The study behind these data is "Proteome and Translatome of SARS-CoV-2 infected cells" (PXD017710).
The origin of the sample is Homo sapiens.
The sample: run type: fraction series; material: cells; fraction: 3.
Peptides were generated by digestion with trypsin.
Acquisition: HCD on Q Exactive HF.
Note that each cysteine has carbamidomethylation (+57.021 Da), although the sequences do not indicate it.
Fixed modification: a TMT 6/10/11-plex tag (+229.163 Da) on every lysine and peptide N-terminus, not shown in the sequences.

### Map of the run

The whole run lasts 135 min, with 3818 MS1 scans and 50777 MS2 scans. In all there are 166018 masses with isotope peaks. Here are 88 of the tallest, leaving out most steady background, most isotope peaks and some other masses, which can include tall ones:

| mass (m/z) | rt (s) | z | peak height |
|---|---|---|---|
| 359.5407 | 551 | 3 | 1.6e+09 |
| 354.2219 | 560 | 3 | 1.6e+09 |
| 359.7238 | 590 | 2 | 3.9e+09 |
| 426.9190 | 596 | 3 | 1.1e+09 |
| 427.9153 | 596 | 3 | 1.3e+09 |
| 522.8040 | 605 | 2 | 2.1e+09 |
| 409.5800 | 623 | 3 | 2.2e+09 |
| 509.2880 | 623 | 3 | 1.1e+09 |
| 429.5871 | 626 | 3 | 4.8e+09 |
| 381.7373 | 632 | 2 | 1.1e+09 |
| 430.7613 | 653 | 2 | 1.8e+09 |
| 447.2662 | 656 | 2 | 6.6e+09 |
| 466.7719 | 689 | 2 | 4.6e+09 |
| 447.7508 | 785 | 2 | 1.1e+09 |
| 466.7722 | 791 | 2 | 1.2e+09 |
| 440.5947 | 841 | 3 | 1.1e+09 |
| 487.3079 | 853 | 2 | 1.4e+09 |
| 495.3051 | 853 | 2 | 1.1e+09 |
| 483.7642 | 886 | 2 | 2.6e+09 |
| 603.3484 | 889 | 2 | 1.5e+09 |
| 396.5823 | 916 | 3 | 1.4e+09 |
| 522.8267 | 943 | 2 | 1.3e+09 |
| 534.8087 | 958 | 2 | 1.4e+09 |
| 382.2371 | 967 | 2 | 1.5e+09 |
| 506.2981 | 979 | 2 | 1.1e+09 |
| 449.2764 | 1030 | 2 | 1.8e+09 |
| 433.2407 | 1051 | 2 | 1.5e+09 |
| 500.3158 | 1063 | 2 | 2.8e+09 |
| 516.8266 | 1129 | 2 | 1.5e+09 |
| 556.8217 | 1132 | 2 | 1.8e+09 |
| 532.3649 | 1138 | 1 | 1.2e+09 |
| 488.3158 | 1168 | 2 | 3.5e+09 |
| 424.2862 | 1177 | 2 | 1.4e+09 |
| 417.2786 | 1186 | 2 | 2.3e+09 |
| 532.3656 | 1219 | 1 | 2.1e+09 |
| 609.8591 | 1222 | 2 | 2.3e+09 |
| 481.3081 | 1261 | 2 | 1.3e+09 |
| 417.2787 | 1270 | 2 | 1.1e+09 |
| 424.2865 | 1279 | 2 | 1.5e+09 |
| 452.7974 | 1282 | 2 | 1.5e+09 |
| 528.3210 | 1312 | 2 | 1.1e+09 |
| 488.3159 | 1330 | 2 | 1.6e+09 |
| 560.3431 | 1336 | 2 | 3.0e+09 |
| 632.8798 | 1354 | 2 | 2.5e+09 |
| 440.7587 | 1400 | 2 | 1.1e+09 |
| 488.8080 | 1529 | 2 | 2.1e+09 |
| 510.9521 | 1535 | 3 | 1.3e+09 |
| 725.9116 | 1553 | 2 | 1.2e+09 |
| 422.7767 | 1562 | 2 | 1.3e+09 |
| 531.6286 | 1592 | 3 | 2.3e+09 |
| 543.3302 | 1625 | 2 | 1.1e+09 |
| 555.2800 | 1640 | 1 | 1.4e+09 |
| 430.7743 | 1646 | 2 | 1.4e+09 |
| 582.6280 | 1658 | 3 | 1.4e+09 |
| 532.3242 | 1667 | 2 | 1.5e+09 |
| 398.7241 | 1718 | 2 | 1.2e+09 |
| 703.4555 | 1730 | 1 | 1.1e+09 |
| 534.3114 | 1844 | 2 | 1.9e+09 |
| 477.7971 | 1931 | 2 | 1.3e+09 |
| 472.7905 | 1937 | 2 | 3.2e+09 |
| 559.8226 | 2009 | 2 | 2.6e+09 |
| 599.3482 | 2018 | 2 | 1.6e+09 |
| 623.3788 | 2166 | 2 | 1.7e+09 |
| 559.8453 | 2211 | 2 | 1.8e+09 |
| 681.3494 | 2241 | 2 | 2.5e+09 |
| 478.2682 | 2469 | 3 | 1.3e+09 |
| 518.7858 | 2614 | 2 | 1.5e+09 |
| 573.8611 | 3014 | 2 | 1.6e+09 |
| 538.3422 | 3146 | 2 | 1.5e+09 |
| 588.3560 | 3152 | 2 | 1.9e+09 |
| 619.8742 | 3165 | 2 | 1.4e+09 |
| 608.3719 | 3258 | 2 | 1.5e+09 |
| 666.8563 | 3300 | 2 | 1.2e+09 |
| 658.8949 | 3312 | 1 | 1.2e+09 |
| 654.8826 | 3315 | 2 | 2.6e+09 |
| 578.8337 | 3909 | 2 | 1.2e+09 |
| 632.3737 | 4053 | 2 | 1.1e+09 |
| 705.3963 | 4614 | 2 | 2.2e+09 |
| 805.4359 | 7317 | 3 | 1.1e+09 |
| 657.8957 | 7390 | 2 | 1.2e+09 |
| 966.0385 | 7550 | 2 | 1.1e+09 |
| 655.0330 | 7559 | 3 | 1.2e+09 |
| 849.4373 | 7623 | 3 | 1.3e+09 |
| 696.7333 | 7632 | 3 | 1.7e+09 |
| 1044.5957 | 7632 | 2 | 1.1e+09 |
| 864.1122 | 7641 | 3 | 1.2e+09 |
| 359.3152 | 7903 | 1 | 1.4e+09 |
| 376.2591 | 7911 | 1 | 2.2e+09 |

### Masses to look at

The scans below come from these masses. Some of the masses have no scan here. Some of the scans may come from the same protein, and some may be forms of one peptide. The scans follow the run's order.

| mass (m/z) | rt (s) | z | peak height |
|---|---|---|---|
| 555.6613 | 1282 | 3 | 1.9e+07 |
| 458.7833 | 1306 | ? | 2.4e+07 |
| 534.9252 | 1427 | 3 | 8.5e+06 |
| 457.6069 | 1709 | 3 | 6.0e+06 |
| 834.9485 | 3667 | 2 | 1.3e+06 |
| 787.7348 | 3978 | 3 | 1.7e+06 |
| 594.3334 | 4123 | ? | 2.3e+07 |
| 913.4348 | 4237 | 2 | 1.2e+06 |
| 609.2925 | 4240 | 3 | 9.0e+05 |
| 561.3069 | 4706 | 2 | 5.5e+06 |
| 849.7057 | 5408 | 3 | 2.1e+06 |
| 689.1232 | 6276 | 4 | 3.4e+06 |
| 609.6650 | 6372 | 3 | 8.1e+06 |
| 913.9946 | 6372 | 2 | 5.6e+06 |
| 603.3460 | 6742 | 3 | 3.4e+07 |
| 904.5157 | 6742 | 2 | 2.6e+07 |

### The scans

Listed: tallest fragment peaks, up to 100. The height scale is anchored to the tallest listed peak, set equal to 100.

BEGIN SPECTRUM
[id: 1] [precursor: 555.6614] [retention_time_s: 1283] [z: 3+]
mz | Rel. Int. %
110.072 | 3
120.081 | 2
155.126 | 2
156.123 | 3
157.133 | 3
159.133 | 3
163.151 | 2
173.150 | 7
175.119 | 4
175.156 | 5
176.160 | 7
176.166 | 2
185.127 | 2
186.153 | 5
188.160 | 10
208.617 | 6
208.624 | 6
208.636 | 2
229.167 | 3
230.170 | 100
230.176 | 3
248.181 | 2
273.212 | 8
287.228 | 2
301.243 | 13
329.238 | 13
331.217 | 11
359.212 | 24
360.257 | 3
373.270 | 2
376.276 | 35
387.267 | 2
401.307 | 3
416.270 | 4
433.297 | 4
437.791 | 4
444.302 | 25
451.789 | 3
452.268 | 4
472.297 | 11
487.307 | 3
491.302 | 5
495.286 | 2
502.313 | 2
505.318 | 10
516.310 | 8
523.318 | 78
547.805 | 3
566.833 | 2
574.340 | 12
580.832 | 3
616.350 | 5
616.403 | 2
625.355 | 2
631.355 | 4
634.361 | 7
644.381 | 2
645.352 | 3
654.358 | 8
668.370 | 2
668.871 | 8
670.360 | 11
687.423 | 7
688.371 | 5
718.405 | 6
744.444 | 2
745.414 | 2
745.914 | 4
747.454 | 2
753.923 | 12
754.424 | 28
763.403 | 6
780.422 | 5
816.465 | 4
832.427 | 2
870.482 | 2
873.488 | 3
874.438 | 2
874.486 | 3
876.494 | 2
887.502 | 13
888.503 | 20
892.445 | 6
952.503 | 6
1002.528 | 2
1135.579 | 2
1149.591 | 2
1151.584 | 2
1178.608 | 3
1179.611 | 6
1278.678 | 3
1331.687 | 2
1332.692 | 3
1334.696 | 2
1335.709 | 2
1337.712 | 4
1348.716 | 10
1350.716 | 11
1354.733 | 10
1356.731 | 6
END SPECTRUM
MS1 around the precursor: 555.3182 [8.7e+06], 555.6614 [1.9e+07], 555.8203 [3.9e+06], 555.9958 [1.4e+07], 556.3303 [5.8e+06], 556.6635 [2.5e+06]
Proposed peptide: VSKEEEEK (prob. 99%)
From: Ribonucleoside-diphosphate reductase large subunit (RRM1, P23921)
Peak labels: 376.276 y1, 505.318 y2, 634.361 y3, 763.403 y4, 892.445 y5, 625.355 y6^2+, 668.871 y7^2+, 329.238 b1, 416.270 b2, 387.267 b3^2+, 451.789 b4^2+, 516.310 b5^2+, 580.832 b6^2+, 645.352 b7^2+, 487.307 y2-18, 616.350 y3-18, 874.438 y5-18, 301.243 a1, 230.170 whole tag

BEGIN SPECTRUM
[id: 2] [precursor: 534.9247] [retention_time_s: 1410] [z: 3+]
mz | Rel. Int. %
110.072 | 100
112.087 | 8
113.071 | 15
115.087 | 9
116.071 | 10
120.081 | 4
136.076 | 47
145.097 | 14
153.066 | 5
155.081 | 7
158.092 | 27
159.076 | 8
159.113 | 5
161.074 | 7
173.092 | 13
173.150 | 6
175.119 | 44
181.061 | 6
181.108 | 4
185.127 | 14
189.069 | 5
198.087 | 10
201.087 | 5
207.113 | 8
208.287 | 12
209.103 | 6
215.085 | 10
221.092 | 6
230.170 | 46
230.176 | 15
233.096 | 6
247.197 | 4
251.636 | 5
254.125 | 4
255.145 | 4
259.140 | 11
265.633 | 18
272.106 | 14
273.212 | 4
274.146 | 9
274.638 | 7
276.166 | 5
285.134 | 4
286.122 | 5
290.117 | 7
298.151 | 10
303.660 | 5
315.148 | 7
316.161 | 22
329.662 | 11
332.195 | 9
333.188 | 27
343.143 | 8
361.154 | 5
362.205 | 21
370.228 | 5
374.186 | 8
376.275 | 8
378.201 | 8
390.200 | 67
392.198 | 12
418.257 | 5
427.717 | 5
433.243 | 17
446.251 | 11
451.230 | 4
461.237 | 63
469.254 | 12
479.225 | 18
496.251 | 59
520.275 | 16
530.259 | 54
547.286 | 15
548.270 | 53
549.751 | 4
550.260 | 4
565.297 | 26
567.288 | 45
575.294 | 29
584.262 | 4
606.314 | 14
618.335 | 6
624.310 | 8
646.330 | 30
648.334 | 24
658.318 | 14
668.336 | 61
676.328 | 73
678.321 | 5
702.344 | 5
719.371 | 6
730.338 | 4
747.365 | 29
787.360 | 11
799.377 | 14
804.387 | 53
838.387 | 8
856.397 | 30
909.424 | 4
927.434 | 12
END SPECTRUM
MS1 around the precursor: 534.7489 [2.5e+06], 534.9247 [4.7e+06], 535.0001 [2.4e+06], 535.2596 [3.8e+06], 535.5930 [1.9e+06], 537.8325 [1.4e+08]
Proposed peptide: CASQAGMTAYGTR (prob. 99%)
From: Calponin-3 (CNN3, Q15417)
Peak labels: 175.119 y1, 276.166 y2, 333.188 y3, 496.251 y4, 567.288 y5, 668.336 y6, 799.377 y7, 856.397 y8, 927.434 y9, 390.200 b1, 461.237 b2, 548.270 b3, 676.328 b4, 747.365 b5, 804.387 b6, 158.092 y1-17, 259.140 y2-17, 316.161 y3-17, 479.225 y4-17, 550.260 y5-17, 838.387 y8-18, 909.424 y9-18, 530.259 b3-18, 658.318 b4-18, 730.338 b5-17, 787.360 b6-17, 362.205 a1, 433.243 a2, 520.275 a3, 648.334 a4, 719.371 a5, 145.097 internal TA-28, 155.081 internal TA-18, 159.076 internal AS, 161.074 internal GM-28, 173.092 internal TA, 189.069 internal GM, 215.085 internal MT-18, 221.092 internal YG, 233.096 internal MT, 272.106 internal GMT-18, 290.117 internal GMT, 361.154 internal AGMT, 112.087 immonium R-17, 136.076 immonium Y, 230.170 whole tag

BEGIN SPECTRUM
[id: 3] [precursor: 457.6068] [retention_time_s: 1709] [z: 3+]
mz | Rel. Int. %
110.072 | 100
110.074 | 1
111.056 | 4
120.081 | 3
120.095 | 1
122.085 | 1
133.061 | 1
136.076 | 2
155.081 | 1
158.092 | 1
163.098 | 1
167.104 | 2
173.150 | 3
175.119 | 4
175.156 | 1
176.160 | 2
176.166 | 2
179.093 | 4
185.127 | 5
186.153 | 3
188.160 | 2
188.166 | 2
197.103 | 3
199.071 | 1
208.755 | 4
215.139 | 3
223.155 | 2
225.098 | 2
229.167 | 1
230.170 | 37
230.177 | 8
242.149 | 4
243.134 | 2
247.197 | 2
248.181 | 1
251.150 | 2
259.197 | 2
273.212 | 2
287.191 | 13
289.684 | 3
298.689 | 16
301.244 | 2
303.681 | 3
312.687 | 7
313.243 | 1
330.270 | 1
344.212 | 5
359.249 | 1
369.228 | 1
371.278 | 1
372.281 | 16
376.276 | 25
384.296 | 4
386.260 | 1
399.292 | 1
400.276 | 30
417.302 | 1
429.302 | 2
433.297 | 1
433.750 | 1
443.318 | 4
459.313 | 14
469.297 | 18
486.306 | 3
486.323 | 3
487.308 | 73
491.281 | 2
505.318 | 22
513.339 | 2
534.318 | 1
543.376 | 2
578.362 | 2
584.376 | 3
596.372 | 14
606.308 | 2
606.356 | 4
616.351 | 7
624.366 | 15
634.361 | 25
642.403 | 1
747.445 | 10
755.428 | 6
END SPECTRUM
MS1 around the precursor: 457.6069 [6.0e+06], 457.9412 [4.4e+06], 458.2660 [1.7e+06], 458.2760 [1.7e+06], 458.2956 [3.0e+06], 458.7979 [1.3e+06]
Proposed peptide: GISHLEEK (prob. 99%)
From: Splicing factor Cactin (CACTIN, Q8WUQ7)
Peak labels: 376.276 y1, 505.318 y2, 634.361 y3, 747.445 y4, 287.191 b1, 400.276 b2, 487.308 b3, 624.366 b4, 312.687 b4^2+, 369.228 b5^2+, 433.750 b6^2+, 359.249 y1-17, 616.351 y3-18, 469.297 b3-18, 606.356 b4-18, 303.681 b4-18^2+, 259.197 a1, 372.281 a2, 459.313 a3, 596.372 a4, 197.103 internal SH-28, 215.139 internal LE-28, 223.155 internal HL-28, 225.098 internal SH, 243.134 internal LE, 251.150 internal HL, 110.072 immonium H, 230.170 whole tag

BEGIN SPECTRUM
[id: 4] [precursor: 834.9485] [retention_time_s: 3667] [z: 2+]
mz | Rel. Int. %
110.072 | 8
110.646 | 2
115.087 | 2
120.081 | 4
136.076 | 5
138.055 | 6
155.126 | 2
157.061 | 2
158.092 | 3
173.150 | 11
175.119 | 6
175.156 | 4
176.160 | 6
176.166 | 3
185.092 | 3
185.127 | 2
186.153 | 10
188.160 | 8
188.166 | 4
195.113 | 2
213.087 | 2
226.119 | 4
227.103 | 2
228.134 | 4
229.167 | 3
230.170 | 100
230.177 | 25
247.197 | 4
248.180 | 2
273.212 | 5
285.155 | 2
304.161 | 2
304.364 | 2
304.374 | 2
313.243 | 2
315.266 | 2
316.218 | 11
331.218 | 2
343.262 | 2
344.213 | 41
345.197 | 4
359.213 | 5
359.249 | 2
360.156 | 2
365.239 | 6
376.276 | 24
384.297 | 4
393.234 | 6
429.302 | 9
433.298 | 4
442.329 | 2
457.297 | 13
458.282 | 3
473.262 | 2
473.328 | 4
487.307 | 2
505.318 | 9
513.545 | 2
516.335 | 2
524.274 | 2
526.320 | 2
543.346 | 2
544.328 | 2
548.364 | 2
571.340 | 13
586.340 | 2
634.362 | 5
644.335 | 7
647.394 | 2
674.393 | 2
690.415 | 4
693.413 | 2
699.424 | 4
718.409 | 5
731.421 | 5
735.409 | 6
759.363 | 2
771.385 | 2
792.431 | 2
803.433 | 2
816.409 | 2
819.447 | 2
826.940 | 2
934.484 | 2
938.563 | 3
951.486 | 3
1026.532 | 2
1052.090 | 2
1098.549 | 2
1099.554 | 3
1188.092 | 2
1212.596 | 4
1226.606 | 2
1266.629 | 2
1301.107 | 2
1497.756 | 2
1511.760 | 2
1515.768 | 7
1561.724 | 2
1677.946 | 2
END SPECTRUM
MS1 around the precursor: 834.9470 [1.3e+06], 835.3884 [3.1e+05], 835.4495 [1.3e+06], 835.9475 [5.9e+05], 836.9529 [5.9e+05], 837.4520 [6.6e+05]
Proposed peptide: NLNFDTTEEK (prob. 99%)
From: Probable RNA-binding protein 19 (RBM19, Q9Y4C8)
Peak labels: 376.276 y1, 505.318 y2, 634.362 y3, 735.409 y4, 951.486 y6, 1098.549 y7, 1212.596 y8, 344.213 b1, 457.297 b2, 571.340 b3, 718.409 b4, 934.484 b6, 359.249 y1-17, 487.307 y2-18, 816.409 b5-17, 316.218 a1, 429.302 a2, 543.346 a3, 690.415 a4, 120.081 immonium F, 230.170 whole tag

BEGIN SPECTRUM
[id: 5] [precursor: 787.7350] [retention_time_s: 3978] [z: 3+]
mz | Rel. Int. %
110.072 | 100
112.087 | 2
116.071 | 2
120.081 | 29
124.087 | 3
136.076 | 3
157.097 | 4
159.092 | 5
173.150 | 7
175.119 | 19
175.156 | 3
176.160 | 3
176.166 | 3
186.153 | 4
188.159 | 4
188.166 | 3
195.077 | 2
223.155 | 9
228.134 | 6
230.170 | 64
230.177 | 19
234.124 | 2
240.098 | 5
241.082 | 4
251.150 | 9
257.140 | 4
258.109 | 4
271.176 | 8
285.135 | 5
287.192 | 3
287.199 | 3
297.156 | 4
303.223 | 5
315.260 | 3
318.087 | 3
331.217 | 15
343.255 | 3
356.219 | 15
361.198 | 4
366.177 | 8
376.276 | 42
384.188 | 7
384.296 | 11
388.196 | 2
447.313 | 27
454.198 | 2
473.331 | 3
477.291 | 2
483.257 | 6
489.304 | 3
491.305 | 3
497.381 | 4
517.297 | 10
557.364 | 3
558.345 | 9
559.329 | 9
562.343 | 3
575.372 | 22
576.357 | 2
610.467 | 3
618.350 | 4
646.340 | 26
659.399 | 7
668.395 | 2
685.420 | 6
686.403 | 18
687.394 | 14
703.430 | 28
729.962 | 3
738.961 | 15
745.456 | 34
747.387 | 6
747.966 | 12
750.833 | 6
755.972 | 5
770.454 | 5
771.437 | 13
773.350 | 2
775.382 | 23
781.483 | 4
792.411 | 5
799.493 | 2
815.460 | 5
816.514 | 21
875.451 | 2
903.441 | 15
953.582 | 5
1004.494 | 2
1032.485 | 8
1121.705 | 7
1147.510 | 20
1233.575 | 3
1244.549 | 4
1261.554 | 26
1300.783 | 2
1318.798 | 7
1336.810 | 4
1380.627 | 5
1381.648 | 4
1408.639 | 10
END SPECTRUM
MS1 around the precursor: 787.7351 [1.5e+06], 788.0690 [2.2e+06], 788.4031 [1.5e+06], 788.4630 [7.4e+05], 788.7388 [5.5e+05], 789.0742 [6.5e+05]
Proposed peptide: TWEEQEDNFHLQQAK (prob. 99%)
From: Splicing factor Cactin (CACTIN, Q8WUQ7)
Peak labels: 376.276 y1, 447.313 y2, 575.372 y3, 703.430 y4, 816.514 y5, 953.582 y6, 477.291 y6^2+, 331.217 b1, 517.297 b2, 646.340 b3, 775.382 b4, 903.441 b5, 1032.485 b6, 1147.510 b7, 1261.554 b8, 773.350 b10^2+, 557.364 y3-18, 558.345 y3-17, 685.420 y4-18, 686.403 y4-17, 799.493 y5-17, 303.223 a1, 489.304 a2, 618.350 a3, 747.387 a4, 875.451 a5, 1004.494 a6, 223.155 internal HL-28, 240.098 internal EQ-18, 251.150 internal HL, 257.140 internal FH-28, 258.109 internal EQ, 285.135 internal FH, 110.072 immonium H, 120.081 immonium F, 159.092 immonium W, 230.170 whole tag

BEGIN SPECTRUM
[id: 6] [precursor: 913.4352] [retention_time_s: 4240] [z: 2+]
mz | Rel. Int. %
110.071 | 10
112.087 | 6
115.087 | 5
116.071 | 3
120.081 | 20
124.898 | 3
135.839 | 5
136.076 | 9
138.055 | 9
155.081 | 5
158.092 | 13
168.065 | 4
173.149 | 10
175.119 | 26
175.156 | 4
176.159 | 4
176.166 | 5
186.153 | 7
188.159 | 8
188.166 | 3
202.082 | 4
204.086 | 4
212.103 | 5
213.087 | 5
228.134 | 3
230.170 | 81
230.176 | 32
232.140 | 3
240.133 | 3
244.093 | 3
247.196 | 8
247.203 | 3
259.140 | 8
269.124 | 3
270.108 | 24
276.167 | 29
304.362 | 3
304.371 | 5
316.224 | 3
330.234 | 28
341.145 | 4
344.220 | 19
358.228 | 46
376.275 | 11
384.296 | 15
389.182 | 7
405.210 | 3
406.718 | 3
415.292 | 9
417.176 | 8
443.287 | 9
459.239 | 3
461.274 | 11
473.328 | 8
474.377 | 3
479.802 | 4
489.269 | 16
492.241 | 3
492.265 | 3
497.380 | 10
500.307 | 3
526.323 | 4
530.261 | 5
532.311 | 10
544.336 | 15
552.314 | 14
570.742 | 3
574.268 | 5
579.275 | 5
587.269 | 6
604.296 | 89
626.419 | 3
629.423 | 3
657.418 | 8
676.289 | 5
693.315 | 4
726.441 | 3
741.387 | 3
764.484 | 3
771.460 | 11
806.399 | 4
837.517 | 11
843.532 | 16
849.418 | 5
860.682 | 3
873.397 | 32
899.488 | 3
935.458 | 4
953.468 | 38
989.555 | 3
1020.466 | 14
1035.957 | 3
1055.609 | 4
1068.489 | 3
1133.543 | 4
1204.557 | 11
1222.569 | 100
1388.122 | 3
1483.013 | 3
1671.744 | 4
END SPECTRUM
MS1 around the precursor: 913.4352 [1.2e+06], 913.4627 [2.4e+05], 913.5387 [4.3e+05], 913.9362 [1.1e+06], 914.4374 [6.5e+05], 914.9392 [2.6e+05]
Proposed peptide: QMDPGDFINSSETR (prob. 99%)
From: CLIP-associating protein 2 (CLASP2, O75122)
Peak labels: 175.119 y1, 276.167 y2, 405.210 y3, 492.241 y4, 579.275 y5, 693.315 y6, 806.399 y7, 953.468 y8, 1068.489 y9, 1222.569 y11, 358.228 b1, 489.269 b2, 604.296 b3, 873.397 b6, 1020.466 b7, 1133.543 b8, 158.092 y1-17, 259.140 y2-17, 676.289 y6-17, 935.458 y8-18, 1204.557 y11-18, 587.269 b3-17, 330.234 a1, 461.274 a2, 155.081 internal PG, 202.082 internal NS, 213.087 internal DP, 228.134 internal IN, 270.108 internal DPG, 417.176 internal PGDF, 530.261 internal PGDFI, 112.087 immonium R-17, 120.081 immonium F, 230.170 whole tag

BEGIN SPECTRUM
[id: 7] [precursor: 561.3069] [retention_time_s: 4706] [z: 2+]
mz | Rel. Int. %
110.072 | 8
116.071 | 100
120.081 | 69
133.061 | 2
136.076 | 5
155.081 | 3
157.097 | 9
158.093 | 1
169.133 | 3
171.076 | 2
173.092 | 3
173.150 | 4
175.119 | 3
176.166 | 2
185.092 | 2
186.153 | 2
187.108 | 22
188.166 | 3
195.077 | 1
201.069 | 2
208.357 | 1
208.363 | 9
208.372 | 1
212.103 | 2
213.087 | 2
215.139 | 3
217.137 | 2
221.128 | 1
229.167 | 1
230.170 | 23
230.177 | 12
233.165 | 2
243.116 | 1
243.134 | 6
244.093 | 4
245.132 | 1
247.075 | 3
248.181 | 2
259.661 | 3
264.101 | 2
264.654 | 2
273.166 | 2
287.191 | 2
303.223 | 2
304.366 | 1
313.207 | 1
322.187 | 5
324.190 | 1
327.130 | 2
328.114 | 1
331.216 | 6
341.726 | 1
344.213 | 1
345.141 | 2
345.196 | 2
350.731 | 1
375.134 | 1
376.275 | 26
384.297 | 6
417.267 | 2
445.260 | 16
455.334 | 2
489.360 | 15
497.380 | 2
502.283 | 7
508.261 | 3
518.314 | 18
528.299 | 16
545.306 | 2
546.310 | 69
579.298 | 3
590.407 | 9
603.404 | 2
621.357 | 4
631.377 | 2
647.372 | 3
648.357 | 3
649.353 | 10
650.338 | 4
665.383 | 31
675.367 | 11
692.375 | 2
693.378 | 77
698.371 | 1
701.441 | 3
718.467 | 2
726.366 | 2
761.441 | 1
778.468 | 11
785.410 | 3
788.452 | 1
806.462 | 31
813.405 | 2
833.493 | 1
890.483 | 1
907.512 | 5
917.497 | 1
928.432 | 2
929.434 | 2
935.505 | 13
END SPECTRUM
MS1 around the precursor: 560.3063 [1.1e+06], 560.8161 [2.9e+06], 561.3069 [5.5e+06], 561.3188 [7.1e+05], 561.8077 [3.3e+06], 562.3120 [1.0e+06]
Proposed peptide: TNTFLEAP (prob. 99%)
From: PSME3-interacting protein (PSME3IP1, Q9GZU8)
Peak labels: 116.071 y1, 187.108 y2, 331.216 b1, 445.260 b2, 546.310 b3, 693.378 b4, 806.462 b5, 935.505 b6, 528.299 b3-18, 675.367 b4-18, 788.452 b5-18, 917.497 b6-18, 303.223 a1, 417.267 a2, 518.314 a3, 665.383 a4, 778.468 a5, 907.512 a6, 215.139 internal LE-28, 243.134 internal LE, 120.081 immonium F, 230.170 whole tag

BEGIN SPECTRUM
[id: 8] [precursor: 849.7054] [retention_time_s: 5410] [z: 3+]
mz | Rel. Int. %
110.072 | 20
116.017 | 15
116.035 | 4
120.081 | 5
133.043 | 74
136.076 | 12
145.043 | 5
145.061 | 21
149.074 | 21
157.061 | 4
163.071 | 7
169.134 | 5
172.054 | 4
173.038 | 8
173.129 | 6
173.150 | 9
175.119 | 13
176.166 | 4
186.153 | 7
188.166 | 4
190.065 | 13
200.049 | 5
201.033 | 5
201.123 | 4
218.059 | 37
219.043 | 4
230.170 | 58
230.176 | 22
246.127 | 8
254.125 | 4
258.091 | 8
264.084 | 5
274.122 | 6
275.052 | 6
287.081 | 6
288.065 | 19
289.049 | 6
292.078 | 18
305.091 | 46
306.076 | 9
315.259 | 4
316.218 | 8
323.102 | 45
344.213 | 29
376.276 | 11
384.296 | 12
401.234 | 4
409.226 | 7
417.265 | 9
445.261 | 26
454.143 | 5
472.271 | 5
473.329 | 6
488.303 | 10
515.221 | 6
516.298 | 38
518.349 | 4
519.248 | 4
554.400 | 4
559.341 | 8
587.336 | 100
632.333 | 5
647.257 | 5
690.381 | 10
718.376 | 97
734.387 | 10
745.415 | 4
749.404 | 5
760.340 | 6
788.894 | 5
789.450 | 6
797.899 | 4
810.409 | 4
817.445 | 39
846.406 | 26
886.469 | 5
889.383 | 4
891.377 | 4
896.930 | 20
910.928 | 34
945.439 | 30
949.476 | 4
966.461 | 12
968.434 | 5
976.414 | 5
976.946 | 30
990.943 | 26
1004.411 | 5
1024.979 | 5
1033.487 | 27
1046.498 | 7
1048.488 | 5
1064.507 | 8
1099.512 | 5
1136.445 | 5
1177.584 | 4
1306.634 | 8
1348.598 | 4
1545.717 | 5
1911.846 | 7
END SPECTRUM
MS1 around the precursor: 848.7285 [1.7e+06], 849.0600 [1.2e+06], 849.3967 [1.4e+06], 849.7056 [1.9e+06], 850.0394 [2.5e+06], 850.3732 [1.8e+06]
Proposed peptide: NTAAMVCSLENRDECLMCGS (prob. 99%)
From: Ribonucleoside-diphosphate reductase large subunit (RRM1, P23921)
Peak labels: 163.071 y2, 323.102 y3, 454.143 y4, 344.213 b1, 445.261 b2, 516.298 b3, 587.336 b4, 718.376 b5, 817.445 b6, 1064.507 b8, 1177.584 b9, 1306.634 b10, 788.894 b12^2+, 846.406 b13^2+, 910.928 b14^2+, 990.943 b15^2+, 145.061 y2-18, 305.091 y3-18, 1046.498 b8-18, 316.218 a1, 417.265 a2, 488.303 a3, 559.341 a4, 690.381 a5, 789.450 a6, 173.129 internal SL-28, 190.065 internal CG-28, 201.123 internal SL, 218.059 internal CG, 246.127 internal CL-28, 264.084 internal MC-28, 274.122 internal CL, 292.078 internal MC, 515.221 internal ENRD, 133.043 immonium C(cam), 230.170 whole tag

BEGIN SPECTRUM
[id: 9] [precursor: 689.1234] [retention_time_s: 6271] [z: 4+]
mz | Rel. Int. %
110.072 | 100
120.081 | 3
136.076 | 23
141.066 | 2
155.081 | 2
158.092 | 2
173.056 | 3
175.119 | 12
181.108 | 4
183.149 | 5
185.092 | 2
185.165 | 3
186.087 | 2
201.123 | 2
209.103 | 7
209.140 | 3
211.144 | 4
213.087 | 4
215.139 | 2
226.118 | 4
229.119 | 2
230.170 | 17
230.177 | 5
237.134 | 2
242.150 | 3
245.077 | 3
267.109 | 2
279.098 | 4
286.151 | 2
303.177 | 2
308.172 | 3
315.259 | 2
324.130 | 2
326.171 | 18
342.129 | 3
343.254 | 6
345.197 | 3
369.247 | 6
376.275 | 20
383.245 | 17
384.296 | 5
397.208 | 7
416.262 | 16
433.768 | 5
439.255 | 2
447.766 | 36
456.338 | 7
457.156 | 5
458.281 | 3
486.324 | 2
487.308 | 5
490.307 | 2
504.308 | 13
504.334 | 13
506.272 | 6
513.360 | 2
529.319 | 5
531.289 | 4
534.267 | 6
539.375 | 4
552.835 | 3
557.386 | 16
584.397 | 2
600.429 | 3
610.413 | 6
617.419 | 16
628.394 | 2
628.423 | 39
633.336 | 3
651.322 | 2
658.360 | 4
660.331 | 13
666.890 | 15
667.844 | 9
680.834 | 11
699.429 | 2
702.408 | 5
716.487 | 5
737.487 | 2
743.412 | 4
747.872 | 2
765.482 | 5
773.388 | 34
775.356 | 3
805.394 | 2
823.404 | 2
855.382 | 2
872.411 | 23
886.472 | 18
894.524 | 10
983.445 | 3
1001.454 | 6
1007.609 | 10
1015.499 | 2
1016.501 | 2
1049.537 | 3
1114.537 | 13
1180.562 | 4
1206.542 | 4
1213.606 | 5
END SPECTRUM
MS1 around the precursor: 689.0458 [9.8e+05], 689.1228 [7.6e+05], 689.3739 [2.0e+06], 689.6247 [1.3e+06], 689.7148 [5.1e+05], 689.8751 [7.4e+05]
Proposed peptide: LLTAHELPLDAHVLEPDEDLQR (prob. 99%)
From: Splicing factor Cactin (CACTIN, Q8WUQ7)
Peak labels: 175.119 y1, 303.177 y2, 416.262 y3, 531.289 y4, 660.331 y5, 775.356 y6, 872.411 y7, 1001.454 y8, 1114.537 y9, 1213.606 y10, 343.254 b1, 456.338 b2, 557.386 b3, 628.423 b4, 765.482 b5, 383.245 b5^2+, 894.524 b6, 447.766 b6^2+, 1007.609 b7, 504.308 b7^2+, 552.835 b8^2+, 666.890 b10^2+, 702.408 b11^2+, 158.092 y1-17, 286.151 y2-17, 855.382 y7-17, 983.445 y8-18, 539.375 b3-18, 610.413 b4-18, 315.259 a1, 600.429 a4, 737.487 a5, 181.108 internal AH-28, 183.149 internal LP-28, 185.092 internal PD-28, 201.123 internal LD-28, 209.103 internal AH, 209.140 internal HV-28, 211.144 internal LP, 213.087 internal PD, 215.139 internal LT, 229.119 internal LD, 237.134 internal HV, 242.150 internal LQ, 245.077 internal DE, 267.109 internal HE, 308.172 internal AHV, 324.130 internal DAH, 326.171 internal PLD, 342.129 internal EPD, 397.208 internal PLDA, 439.255 internal LPLD, 457.156 internal PDED, 534.267 internal PLDAH, 633.336 internal PLDAHV, 110.072 immonium H, 230.170 whole tag
Probably co-isolated: DLAEDLYDGQVLQK/3 at m/z 689.05, with 376.275 y1, 458.281 b2, 504.334 y2, 529.319 b3, 617.419 y3, 658.360 b4, 716.487 y4, 773.388 b5, 886.472 b6, 1049.537 b7

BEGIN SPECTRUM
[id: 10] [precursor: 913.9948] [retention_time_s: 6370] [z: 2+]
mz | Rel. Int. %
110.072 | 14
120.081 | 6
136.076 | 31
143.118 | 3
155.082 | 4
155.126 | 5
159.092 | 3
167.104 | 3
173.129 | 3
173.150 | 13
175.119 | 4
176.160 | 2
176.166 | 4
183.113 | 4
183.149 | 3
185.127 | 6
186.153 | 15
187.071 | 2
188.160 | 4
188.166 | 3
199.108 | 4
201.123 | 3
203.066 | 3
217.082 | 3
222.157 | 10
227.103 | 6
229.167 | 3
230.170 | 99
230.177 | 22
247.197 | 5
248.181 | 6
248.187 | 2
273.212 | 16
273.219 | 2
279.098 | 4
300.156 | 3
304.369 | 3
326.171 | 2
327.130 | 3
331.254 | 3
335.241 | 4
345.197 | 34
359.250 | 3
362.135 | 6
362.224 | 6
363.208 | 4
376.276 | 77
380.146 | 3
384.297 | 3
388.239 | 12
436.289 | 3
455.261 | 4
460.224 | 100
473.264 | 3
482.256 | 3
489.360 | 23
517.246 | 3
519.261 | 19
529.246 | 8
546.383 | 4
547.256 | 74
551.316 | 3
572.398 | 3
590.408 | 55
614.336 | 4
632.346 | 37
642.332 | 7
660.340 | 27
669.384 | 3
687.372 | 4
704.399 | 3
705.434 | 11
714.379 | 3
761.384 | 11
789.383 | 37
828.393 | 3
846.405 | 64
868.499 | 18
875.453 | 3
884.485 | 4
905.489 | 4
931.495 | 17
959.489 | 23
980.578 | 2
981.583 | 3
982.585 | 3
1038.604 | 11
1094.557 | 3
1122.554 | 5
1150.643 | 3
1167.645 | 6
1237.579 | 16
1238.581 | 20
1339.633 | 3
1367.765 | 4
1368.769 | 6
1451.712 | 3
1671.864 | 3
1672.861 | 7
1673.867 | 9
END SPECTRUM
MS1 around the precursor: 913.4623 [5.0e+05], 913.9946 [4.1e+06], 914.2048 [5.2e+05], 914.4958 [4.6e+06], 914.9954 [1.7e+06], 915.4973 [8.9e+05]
Proposed peptide: DDSIEGIYDTLK (prob. 99%)
From: Ribonucleoside-diphosphate reductase large subunit (RRM1, P23921)
Peak labels: 376.276 y1, 489.360 y2, 590.408 y3, 705.434 y4, 868.499 y5, 981.583 y6, 1038.604 y7, 1167.645 y8, 1367.765 y10, 345.197 b1, 460.224 b2, 547.256 b3, 660.340 b4, 789.383 b5, 846.405 b6, 959.489 b7, 1122.554 b8, 1237.579 b9, 1451.712 b11, 359.250 y1-17, 572.398 y3-18, 529.246 b3-18, 642.332 b4-18, 828.393 b6-18, 519.261 a3, 632.346 a4, 761.384 a5, 931.495 a7, 1094.557 a8, 173.129 internal SI-28, 183.113 internal SI-18, 187.071 internal EG, 201.123 internal SI, 203.066 internal DS, 217.082 internal DT, 279.098 internal YD, 300.156 internal IEG, 362.135 internal YDT-18, 380.146 internal YDT, 136.076 immonium Y, 230.170 whole tag, 982.585 y6 isotope, 1238.581 b9 isotope, 1368.769 y10 isotope

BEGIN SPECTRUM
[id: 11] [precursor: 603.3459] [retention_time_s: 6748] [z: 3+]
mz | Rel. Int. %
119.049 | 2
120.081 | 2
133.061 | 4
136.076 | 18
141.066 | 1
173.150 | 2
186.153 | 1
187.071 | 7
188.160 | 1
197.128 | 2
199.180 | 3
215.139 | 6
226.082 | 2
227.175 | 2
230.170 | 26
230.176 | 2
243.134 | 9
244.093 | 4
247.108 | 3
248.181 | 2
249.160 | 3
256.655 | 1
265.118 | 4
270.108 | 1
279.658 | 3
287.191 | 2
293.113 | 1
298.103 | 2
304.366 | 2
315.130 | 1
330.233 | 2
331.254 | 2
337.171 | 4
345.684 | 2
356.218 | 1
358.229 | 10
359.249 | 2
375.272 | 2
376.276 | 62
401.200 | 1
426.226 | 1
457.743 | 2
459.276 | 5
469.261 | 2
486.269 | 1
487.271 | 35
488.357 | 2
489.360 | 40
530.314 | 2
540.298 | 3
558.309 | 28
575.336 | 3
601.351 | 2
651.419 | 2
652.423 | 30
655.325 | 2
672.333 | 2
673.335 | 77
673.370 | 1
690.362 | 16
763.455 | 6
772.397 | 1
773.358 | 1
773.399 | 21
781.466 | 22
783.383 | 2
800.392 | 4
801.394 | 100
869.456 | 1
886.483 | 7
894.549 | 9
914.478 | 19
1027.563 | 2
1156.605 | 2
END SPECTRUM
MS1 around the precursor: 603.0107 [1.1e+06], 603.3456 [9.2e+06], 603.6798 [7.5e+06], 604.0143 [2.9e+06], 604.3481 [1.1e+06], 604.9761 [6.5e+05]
Proposed peptide: GAEADQIIEYLK (prob. 99%)
From: Aminoacyl tRNA synthase complex-interacting multifunctional protein 1 (AIMP1, Q12904)
Peak labels: 376.276 y1, 489.360 y2, 652.423 y3, 781.466 y4, 894.549 y5, 287.191 b1, 358.229 b2, 487.271 b3, 558.309 b4, 673.335 b5, 801.394 b6, 914.478 b7, 1027.563 b8, 1156.605 b9, 359.249 y1-17, 763.455 y4-18, 469.261 b3-18, 540.298 b4-18, 655.325 b5-18, 783.383 b6-18, 330.233 a2, 459.276 a3, 530.314 a4, 773.399 a6, 886.483 a7, 187.071 internal AD, 199.180 internal II-28, 215.139 internal IE-28, 227.175 internal II, 243.134 internal IE, 244.093 internal DQ, 265.118 internal EY-28, 293.113 internal EY, 315.130 internal ADQ, 356.218 internal IIE, 136.076 immonium Y, 230.170 whole tag

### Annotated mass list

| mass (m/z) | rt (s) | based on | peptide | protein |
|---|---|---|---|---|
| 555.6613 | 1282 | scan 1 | VSKEEEEK | RRM1 |
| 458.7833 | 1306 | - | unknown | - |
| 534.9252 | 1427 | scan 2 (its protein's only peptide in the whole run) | CASQAGMTAYGTR | CNN3 (rests on one peptide) |
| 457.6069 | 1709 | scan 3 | GISHLEEK | CACTIN |
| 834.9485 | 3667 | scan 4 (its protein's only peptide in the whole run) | NLNFDTTEEK | RBM19 (rests on one peptide) |
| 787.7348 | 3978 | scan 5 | TWEEQEDNFHLQQAK | CACTIN |
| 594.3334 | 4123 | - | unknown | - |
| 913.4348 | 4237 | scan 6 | QMDPGDFINSSETR | CLASP2 |
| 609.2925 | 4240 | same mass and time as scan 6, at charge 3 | QMDPGDFINSSETR | CLASP2 |
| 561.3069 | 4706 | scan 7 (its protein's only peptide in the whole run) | TNTFLEAP | PSME3IP1 (rests on one peptide) |
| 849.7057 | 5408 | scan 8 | NTAAMVCSLENRDECLMCGS | RRM1 |
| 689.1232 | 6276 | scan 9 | LLTAHELPLDAHVLEPDEDLQR | CACTIN |
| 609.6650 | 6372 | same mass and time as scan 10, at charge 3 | DDSIEGIYDTLK | RRM1 |
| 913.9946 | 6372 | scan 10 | DDSIEGIYDTLK | RRM1 |
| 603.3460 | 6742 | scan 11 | GAEADQIIEYLK | AIMP1 |
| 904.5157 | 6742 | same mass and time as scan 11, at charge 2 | GAEADQIIEYLK | AIMP1 |

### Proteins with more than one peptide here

- Scans 1, 8 and 10: 3 peptides of Ribonucleoside-diphosphate reductase large subunit (RRM1, P23921). These scans cover residues 225-236, 763-770 and 773-792 of its 792 residues.
- Scans 3, 5 and 9: 3 peptides of Splicing factor Cactin (CACTIN, Q8WUQ7). These scans cover residues 220-227, 279-293 and 563-584 of its 758 residues.